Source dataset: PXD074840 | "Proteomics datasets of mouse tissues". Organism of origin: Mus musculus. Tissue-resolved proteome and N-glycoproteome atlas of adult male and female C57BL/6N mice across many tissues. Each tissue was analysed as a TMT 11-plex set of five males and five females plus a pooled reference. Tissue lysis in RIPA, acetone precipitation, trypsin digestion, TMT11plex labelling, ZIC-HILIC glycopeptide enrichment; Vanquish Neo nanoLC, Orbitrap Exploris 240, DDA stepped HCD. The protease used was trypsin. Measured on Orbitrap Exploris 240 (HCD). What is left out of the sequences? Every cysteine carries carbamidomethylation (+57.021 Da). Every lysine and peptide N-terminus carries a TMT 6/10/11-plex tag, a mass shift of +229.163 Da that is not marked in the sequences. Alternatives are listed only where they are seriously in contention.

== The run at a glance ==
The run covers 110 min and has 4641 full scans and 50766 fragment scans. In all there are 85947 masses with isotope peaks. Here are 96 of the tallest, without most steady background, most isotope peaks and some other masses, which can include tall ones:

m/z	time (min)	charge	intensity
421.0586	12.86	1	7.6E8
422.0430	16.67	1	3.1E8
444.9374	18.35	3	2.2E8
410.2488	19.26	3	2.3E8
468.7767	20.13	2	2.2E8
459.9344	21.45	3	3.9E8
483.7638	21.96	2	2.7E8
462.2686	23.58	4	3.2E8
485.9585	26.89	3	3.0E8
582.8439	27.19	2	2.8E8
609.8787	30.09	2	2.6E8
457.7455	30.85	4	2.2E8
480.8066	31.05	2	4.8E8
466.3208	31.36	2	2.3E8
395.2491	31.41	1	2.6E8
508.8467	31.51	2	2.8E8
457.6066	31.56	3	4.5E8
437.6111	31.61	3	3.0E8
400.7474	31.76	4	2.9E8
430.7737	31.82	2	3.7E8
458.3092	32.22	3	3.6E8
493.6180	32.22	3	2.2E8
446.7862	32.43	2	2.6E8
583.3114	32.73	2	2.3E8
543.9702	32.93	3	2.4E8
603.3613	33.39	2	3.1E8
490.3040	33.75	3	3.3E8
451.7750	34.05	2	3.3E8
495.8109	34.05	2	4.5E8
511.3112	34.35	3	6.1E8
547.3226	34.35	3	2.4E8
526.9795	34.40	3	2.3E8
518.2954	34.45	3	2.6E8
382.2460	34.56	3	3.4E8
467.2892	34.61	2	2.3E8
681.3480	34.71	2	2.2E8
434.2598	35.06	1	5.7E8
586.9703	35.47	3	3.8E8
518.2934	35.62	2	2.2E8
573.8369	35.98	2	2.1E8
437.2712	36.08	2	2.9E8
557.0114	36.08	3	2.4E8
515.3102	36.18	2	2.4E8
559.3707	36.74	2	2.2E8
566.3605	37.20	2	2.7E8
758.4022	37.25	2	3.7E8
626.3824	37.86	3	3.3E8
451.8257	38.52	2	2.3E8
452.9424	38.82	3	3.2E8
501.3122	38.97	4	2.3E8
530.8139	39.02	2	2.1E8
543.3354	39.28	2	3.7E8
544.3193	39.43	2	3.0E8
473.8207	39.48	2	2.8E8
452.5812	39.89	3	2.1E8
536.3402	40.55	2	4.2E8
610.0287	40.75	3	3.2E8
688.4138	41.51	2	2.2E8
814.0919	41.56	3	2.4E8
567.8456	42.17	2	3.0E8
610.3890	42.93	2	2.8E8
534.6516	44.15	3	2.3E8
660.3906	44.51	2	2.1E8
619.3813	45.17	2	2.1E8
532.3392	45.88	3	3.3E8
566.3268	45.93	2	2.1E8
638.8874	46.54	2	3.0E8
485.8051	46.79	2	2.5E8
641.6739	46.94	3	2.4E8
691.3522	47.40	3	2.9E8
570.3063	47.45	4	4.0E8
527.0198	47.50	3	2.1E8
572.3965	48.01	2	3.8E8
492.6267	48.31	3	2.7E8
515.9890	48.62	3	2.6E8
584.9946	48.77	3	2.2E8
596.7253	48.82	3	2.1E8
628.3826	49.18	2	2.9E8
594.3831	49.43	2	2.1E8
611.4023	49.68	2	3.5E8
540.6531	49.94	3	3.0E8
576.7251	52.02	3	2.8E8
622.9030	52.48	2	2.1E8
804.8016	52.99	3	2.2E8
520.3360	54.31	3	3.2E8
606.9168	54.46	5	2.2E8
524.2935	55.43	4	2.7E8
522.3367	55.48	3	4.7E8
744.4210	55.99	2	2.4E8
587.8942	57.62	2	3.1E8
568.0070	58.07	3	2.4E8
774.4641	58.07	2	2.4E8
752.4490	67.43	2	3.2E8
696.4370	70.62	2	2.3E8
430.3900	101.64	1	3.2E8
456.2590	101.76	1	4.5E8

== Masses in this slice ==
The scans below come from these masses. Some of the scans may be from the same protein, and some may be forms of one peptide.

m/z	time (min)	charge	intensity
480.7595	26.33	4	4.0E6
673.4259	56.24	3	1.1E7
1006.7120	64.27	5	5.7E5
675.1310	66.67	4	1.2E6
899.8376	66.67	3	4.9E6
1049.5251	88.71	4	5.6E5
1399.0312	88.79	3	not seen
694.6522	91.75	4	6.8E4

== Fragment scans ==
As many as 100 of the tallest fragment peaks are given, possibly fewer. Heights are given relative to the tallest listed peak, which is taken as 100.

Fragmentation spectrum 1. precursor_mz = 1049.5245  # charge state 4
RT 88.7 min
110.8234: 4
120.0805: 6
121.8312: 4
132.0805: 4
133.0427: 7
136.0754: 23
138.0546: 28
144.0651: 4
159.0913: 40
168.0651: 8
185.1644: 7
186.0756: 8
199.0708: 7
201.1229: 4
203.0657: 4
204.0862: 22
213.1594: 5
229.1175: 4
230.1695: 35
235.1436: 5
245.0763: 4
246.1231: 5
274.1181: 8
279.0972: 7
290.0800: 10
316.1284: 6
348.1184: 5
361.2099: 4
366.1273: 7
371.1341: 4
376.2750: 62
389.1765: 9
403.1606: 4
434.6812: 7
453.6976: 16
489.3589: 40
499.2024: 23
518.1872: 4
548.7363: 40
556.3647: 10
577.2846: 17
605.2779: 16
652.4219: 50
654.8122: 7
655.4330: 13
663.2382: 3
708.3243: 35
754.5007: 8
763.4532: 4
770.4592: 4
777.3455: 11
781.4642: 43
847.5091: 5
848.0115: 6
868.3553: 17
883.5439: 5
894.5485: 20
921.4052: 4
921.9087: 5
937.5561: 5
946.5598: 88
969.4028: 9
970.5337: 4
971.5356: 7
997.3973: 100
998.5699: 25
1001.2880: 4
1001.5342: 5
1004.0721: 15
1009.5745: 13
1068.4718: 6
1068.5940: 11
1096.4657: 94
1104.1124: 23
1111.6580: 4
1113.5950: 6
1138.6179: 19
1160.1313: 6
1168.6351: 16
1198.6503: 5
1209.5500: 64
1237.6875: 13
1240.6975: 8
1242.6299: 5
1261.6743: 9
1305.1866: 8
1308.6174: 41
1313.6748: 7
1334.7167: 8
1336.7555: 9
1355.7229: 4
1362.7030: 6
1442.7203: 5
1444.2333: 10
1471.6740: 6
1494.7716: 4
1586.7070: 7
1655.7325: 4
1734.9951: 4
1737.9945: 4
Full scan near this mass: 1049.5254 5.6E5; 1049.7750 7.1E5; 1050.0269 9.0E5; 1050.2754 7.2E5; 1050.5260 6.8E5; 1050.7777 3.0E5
Ions assigned: 376.2750: y1 | 489.3589: y2 | 652.4219: y3 | 781.4642: y4 | 894.5485: y5 | 1009.5745: y6 | 1138.6179: y7 | 1237.6875: y8 | 1336.7555: y9 | 847.5091: y10^2+ | 946.5598: y12^2+ | 1004.0721: y13^2+ | 1068.5940: y14^2+ | 1104.1124: y15^2+ | 1168.6351: y16^2+ | 1261.6743: y17^2+ | 1305.1866: y18^2+ | 1362.7030: y19^2+ | 1444.2333: y20^2+ | 361.2099: b1 | 577.2846: b3 | 708.3243: b4 | 868.3553: b5 | 997.3973: b6 | 1096.4657: b7 | 1209.5500: b8 | 1308.6174: b9 | 1471.6740: b10 | 1586.7070: b11 | 763.4532: y4-H2O | 937.5561: y12-H2O^2+ | 1655.7325: b12-H2O | 969.4028: a6 | 1068.4718: a7 | 185.1644: internal VL-CO | 201.1229: internal EV-CO | 203.0657: internal DS | 213.1594: internal VL | 229.1175: internal EV | 245.0763: internal ED | 246.1231: internal SW-CO | 274.1181: internal SW | 279.0972: internal YD | 290.0800: internal CE | 316.1284: internal WE | 348.1184: internal YDS-H2O | 366.1273: internal YDS | 403.1606: internal SWE | 518.1872: internal DSWE | 556.3647: internal PTK | 655.4330: internal PTKV | 754.5007: internal PTKVV | 883.5439: internal PTKVVE | 133.0427: Imm-C(cam) | 136.0754: Imm-Y | 159.0913: Imm-W | 230.1695: tag ion | 848.0115: y10^2+ iso1
Likeliest peptide: MSEMCEVLVYDSWEAEDPTKVVEDIEYLK
Estimated probability: 0.99
Alternative assignments: nothing close
Protein: NADH dehydrogenase [ubiquinone] 1 alpha subcomplex subunit 10, mitochondrial (Ndufa10, Q99LC3)

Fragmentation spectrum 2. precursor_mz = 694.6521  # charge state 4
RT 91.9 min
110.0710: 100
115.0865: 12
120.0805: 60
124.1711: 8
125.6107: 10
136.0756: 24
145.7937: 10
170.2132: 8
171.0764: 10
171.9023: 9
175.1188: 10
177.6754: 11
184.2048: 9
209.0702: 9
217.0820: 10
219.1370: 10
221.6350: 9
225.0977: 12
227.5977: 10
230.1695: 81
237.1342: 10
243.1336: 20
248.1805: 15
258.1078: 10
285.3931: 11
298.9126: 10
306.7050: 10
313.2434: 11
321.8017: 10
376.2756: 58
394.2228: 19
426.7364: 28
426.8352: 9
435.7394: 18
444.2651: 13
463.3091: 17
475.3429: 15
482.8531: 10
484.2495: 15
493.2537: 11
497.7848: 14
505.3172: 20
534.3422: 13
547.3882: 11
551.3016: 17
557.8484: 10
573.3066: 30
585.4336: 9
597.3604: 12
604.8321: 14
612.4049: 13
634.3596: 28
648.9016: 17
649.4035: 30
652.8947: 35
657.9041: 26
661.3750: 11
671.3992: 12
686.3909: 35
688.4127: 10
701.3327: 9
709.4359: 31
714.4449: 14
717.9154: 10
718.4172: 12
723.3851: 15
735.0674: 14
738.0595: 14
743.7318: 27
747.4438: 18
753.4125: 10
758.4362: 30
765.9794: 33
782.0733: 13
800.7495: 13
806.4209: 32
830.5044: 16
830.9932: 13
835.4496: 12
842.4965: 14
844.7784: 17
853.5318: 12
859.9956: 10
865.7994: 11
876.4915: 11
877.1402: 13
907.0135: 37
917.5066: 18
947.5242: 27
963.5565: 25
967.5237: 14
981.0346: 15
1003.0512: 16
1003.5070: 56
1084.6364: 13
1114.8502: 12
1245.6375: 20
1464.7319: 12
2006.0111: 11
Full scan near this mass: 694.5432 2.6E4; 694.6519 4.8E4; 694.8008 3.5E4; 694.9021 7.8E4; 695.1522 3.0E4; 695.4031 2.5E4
Ions assigned: 376.2756: y1 | 505.3172: y2 | 634.3596: y3 | 747.4438: y4 | 876.4915: y5 | 947.5242: y6 | 652.8947: y7^2+ | 709.4359: y8^2+ | 765.9794: y9^2+ | 830.5044: y10^2+ | 444.2651: b2 | 573.3066: b3 | 686.3909: b4 | 1003.5070: b7 | 1245.6375: b9 | 230.1695: tag ion
Likeliest peptide: VDELTTDLEILKAEIEEK
Estimated probability: 0.99
Alternative assignments: nothing close
Protein: Dynactin subunit 1 (Dctn1, O08788)
Further peaks fit a co-eluting peptide: YGTPEELKELVDTAHSMGIVVLLDVVHSHASK (6+), giving 463.3091: y2 | 534.3422: y3 | 551.3016: b3 | 671.3992: y4 | 758.4362: y5

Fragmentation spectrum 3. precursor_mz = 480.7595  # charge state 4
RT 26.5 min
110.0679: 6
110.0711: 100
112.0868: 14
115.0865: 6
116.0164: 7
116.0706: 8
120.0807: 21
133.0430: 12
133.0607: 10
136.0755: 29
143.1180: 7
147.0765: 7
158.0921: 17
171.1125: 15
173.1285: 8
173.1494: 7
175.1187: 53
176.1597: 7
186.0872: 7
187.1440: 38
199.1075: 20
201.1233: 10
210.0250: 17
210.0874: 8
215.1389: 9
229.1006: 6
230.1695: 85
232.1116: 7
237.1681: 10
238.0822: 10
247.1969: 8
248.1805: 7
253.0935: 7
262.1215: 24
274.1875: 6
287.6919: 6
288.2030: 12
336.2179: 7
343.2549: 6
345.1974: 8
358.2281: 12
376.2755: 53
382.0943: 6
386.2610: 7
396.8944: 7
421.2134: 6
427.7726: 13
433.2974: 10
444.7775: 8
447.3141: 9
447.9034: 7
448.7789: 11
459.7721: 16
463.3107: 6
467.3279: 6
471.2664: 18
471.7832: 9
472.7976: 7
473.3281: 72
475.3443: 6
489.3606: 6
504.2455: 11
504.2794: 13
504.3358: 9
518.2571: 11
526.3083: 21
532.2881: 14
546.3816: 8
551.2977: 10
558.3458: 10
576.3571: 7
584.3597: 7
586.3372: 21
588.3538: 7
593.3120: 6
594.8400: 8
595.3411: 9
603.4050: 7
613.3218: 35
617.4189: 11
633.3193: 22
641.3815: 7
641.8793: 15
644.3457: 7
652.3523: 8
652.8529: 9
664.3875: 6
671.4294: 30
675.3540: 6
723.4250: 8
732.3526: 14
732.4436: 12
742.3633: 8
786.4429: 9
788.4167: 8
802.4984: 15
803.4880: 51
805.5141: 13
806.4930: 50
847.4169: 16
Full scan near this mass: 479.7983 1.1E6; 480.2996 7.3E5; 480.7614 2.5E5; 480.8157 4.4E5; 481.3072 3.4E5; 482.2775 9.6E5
Ions assigned: 175.1187: y1 | 444.7775: y5^2+ | 526.3083: y6^2+ | 594.8400: y7^2+ | 396.8944: y7^3+ | 652.3523: y8^2+ | 358.2281: b1 | 518.2571: b2 | 732.3526: b4 | 158.0921: y1-NH3 | 110.0711: Imm-H | 112.0868: Imm-R-NH3 | 133.0430: Imm-C(cam) | 136.0755: Imm-Y | 230.1695: tag ion | 595.3411: y7^2+ iso1 | 652.8529: y8^2+ iso1
Likeliest peptide: QCVDHYNEIKR
Estimated probability: 0.99
Alternative assignments: nothing close
Protein: NADH dehydrogenase [ubiquinone] 1 alpha subcomplex subunit 10, mitochondrial (Ndufa10, Q99LC3)

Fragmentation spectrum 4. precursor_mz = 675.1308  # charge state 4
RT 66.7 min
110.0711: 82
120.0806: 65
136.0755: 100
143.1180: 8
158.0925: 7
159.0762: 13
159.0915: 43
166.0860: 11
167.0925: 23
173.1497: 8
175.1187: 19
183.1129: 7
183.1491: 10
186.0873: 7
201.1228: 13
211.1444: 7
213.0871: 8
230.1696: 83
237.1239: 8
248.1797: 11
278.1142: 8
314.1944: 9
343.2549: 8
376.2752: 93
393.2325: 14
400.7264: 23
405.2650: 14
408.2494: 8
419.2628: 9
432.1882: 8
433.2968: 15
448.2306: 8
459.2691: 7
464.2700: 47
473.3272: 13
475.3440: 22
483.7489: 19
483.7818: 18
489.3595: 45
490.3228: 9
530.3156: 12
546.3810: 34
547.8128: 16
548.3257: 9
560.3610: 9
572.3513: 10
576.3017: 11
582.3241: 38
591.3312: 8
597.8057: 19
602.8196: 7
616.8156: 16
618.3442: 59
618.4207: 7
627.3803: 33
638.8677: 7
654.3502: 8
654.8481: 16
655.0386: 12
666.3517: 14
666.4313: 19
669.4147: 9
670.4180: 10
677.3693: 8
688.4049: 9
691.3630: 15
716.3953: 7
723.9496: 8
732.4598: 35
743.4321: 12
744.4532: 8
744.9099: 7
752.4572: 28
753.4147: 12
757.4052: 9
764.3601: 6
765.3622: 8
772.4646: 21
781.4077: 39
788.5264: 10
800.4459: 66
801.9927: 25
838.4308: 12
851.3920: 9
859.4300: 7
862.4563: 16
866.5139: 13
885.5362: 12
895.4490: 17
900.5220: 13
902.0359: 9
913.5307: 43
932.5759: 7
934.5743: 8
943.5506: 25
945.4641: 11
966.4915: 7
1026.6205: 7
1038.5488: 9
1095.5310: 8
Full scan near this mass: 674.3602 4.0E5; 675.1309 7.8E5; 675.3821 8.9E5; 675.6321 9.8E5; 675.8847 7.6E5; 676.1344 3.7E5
Ions assigned: 376.2752: y1 | 489.3595: y2 | 788.5264: y4 | 666.4313: y6^2+ | 723.9496: y7^2+ | 752.4572: y8^2+ | 801.9927: y9^2+ | 866.5139: y10^2+ | 902.0359: y11^2+ | 393.2325: b1 | 464.2700: b2 | 618.3442: b4 | 781.4077: b5 | 895.4490: b6 | 966.4915: b7 | 1095.5310: b8 | 862.4563: b12^2+ | 753.4147: a5 | 432.1882: internal PGYN | 530.3156: internal GDK | 716.3953: internal GDKW | 136.0755: Imm-Y | 159.0915: Imm-W | 230.1696: tag ion
Likeliest peptide: YAPGYNAEVGDKWIWLK
Estimated probability: 0.99
Alternative assignments: nothing close
Protein: NADH dehydrogenase [ubiquinone] 1 alpha subcomplex subunit 10, mitochondrial (Ndufa10, Q99LC3)

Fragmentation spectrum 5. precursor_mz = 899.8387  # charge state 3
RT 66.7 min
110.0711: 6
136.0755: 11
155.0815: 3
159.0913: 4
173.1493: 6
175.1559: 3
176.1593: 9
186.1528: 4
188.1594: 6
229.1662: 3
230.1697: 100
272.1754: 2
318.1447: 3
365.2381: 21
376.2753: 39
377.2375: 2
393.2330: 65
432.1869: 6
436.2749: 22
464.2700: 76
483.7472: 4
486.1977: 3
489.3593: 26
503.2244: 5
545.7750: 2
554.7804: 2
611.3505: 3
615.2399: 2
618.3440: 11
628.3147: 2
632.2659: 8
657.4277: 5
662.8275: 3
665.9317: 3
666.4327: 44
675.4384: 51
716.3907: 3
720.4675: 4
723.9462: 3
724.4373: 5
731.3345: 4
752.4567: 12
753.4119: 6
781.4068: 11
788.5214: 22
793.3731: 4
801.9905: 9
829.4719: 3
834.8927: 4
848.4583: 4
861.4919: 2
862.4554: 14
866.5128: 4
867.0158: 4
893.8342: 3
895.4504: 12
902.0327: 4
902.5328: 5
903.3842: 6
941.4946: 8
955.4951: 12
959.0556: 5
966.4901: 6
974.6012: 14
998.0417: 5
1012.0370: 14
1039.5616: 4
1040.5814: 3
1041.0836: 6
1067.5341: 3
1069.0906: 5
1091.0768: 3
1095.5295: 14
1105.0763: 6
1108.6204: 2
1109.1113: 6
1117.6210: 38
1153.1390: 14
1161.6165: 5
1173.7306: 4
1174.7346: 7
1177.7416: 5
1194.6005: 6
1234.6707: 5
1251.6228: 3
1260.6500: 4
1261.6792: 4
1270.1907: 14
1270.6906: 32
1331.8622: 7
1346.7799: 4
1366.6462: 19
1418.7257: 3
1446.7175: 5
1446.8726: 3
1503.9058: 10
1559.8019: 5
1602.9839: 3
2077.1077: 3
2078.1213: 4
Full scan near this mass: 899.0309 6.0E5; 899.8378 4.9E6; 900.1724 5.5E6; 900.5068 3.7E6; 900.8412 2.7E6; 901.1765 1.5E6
The same neutral mass as scan 4, at another charge and at about the same time. The peaks in common include that scan's y2, y4, y6^2+, y7^2+, y8^2+, y9^2+, y10^2+ and y11^2+.
Ions assigned: 376.2753: y1 | 489.3593: y2 | 675.4384: y3 | 788.5214: y4 | 974.6012: y5 | 1331.8622: y6 | 666.4327: y6^2+ | 1446.8726: y7 | 723.9462: y7^2+ | 1503.9058: y8 | 752.4567: y8^2+ | 1602.9839: y9 | 801.9905: y9^2+ | 866.5128: y10^2+ | 902.0327: y11^2+ | 959.0556: y12^2+ | 1040.5814: y13^2+ | 1069.0906: y14^2+ | 1117.6210: y15^2+ | 1153.1390: y16^2+ | 393.2330: b1 | 464.2700: b2 | 618.3440: b4 | 781.4068: b5 | 895.4504: b6 | 966.4901: b7 | 1095.5295: b8 | 1194.6005: b9 | 1251.6228: b10 | 1366.6462: b11 | 862.4554: b12^2+ | 955.4951: b13^2+ | 1012.0370: b14^2+ | 1105.0763: b15^2+ | 1161.6165: b16^2+ | 657.4277: y3-H2O | 1108.6204: y15-H2O^2+ | 1109.1113: y15-NH3^2+ | 365.2381: a1 | 436.2749: a2 | 753.4119: a5 | 1067.5341: a8 | 893.8342: p-H2O^3+ | 155.0815: internal PG | 318.1447: internal PGY | 432.1869: internal PGYN | 503.2244: internal PGYNA | 632.2659: internal PGYNAE | 716.3907: internal GDKW | 136.0755: Imm-Y | 159.0913: Imm-W | 230.1697: tag ion | 867.0158: y10^2+ iso1 | 902.5328: y11^2+ iso1 | 1041.0836: y13^2+ iso1
Likeliest peptide: YAPGYNAEVGDKWIWLK
Estimated probability: 0.99
Alternative assignments: nothing close
Protein: NADH dehydrogenase [ubiquinone] 1 alpha subcomplex subunit 10, mitochondrial (Ndufa10, Q99LC3)

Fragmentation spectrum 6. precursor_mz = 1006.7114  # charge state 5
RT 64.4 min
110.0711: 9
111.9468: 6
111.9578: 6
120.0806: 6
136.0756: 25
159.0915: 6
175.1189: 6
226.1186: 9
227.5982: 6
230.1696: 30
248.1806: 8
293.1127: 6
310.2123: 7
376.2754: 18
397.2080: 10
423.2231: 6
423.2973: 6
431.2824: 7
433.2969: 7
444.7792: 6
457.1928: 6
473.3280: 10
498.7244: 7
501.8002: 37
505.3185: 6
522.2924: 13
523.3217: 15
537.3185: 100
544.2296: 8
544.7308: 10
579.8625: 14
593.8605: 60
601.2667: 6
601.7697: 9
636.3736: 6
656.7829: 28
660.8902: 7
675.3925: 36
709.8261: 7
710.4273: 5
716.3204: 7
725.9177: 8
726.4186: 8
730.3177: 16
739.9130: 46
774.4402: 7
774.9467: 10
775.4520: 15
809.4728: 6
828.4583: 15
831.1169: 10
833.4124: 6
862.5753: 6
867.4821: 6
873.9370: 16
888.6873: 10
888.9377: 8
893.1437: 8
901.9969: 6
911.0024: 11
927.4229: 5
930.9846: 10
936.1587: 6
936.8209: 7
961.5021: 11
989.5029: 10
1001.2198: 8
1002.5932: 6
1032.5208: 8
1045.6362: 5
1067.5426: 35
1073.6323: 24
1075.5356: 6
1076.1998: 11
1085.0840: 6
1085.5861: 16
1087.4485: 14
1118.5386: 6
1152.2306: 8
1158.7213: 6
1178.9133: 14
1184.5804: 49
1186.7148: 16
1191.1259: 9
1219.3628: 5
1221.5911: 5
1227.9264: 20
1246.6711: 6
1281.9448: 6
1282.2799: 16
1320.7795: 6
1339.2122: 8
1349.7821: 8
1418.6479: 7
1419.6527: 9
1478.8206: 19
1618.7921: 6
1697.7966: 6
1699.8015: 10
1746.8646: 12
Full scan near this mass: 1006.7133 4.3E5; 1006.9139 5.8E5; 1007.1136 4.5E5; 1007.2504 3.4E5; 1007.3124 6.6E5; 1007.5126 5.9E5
Ions assigned: 376.2754: y1 | 505.3185: y2 | 862.5753: y3 | 1320.7795: y7 | 660.8902: y7^2+ | 710.4273: y8^2+ | 774.9467: y9^2+ | 961.5021: y12^2+ | 1067.5426: y14^2+ | 831.1169: y15^3+ | 1339.2122: y16^2+ | 893.1437: y16^3+ | 936.1587: y17^3+ | 989.5029: y18^3+ | 1075.5356: y20^3+ | 1118.5386: y21^3+ | 1152.2306: y22^3+ | 1184.5804: y23^3+ | 1281.9448: y25^3+ | 444.7792: b5^2+ | 1002.5932: b6 | 501.8002: b6^2+ | 1073.6323: b7 | 537.3185: b7^2+ | 1186.7148: b8 | 593.8605: b8^2+ | 1349.7821: b9 | 675.3925: b9^2+ | 1478.8206: b10 | 739.9130: b10^2+ | 1032.5208: b15^2+ | 1045.6362: a7 | 1158.7213: a8 | 293.1127: internal YE | 457.1928: internal EPTE | 833.4124: internal CEWK | 120.0806: Imm-F | 136.0756: Imm-Y | 159.0915: Imm-W | 230.1696: tag ion | 775.4520: y9^2+ iso1 | 1282.2799: y25^3+ iso1
Likeliest peptide: RFEIINAIYEPTEEECEWKPDEEDEVSEELKEK
Estimated probability: 0.99
Alternative assignments: nothing close
Protein: Nucleosome assembly protein 1-like 1 (Nap1l1, P28656)

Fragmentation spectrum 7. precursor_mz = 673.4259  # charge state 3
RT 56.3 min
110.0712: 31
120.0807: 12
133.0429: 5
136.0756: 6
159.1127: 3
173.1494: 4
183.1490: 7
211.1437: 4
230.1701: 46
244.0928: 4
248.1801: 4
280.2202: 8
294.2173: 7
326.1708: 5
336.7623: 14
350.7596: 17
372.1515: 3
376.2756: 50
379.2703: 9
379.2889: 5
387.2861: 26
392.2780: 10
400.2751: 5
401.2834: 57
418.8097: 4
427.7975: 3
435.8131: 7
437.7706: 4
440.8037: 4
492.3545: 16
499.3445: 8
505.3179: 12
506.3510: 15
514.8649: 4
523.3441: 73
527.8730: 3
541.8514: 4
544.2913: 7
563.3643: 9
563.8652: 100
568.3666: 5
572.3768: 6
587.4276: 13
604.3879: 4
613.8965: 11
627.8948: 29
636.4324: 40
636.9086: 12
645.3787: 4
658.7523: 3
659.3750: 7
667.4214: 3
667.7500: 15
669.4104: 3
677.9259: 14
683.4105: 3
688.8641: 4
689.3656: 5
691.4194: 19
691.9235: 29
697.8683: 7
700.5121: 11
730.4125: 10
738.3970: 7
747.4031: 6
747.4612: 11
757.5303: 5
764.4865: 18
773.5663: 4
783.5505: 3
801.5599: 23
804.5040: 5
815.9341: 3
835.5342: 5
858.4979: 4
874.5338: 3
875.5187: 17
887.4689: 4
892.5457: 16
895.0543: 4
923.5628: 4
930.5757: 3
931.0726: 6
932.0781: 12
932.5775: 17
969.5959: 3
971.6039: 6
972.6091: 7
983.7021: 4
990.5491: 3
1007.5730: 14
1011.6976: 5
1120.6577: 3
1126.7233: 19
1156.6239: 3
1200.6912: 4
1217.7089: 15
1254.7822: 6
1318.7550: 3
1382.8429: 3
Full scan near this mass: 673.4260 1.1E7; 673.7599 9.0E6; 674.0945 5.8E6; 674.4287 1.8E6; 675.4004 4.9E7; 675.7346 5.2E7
Ions assigned: 376.2756: y1 | 505.3179: y2 | 1217.7089: y8 | 1318.7550: y9 | 587.4276: b1 | 294.2173: b1^2+ | 700.5121: b2 | 350.7596: b2^2+ | 801.5599: b3 | 401.2834: b3^2+ | 783.5505: b3-H2O | 392.2780: b3-H2O^2+ | 1382.8429: b8-H2O | 691.9235: b8-H2O^2+ | 773.5663: a3 | 667.4214: p-H2O^3+ | 667.7500: p-NH3^3+ | 230.1701: tag ion
Likeliest peptide: KLTDLQRSLEK
Estimated probability: 0.80
Alternative assignments: anything else (confidence 0.20)
Protein: A-kinase anchor protein 9 (Akap9, Q70FJ1), if the peptide is right

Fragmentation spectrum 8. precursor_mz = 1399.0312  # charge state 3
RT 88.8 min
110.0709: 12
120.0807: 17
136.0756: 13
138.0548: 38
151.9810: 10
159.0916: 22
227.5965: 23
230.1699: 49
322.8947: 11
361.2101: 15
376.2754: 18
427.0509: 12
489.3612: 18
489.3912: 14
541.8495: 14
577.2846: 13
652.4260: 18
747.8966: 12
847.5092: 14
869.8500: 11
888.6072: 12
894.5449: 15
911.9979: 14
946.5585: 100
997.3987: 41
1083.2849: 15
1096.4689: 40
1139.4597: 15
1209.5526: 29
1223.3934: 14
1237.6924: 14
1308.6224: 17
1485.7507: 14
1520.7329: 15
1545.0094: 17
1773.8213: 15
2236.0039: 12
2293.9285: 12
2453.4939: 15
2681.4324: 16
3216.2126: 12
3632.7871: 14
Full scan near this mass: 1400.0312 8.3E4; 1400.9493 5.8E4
The same neutral mass as scan 1, in a different charge state and at about the same time. The peaks in common include scan 1's b9, y1, y2, y3, y5, y8, y10^2+ and y12^2+.
Ions assigned: 376.2754: y1 | 489.3612: y2 | 652.4260: y3 | 894.5449: y5 | 1237.6924: y8 | 847.5092: y10^2+ | 946.5585: y12^2+ | 361.2101: b1 | 577.2846: b3 | 997.3987: b6 | 1096.4689: b7 | 1209.5526: b8 | 1308.6224: b9 | 1520.7329: b22-NH3^2+ | 136.0756: Imm-Y | 159.0916: Imm-W | 230.1699: tag ion
Likeliest peptide: MSEMCEVLVYDSWEAEDPTKVVEDIEYLK
Estimated probability: 0.90
Alternative assignments: nothing close
Protein: NADH dehydrogenase [ubiquinone] 1 alpha subcomplex subunit 10, mitochondrial (Ndufa10, Q99LC3)

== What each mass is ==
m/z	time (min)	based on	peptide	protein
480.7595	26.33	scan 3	QCVDHYNEIKR	Ndufa10
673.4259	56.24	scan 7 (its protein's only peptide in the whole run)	KLTDLQRSLEK (uncertain)	Akap9, if the peptide is right (rests on one peptide)
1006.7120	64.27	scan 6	RFEIINAIYEPTEEECEWKPDEEDEVSEELKEK	Nap1l1
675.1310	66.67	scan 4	YAPGYNAEVGDKWIWLK	Ndufa10
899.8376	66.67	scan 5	YAPGYNAEVGDKWIWLK	Ndufa10
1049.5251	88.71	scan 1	MSEMCEVLVYDSWEAEDPTKVVEDIEYLK	Ndufa10
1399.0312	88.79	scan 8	MSEMCEVLVYDSWEAEDPTKVVEDIEYLK	Ndufa10
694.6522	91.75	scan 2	VDELTTDLEILKAEIEEK	Dctn1

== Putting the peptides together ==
- Scans 1, 3, 4, 5 and 8: 3 peptides of NADH dehydrogenase [ubiquinone] 1 alpha subcomplex subunit 10, mitochondrial (Ndufa10, Q99LC3). These scans cover residues 182-192, 249-277 and 339-355 of its 355 residues.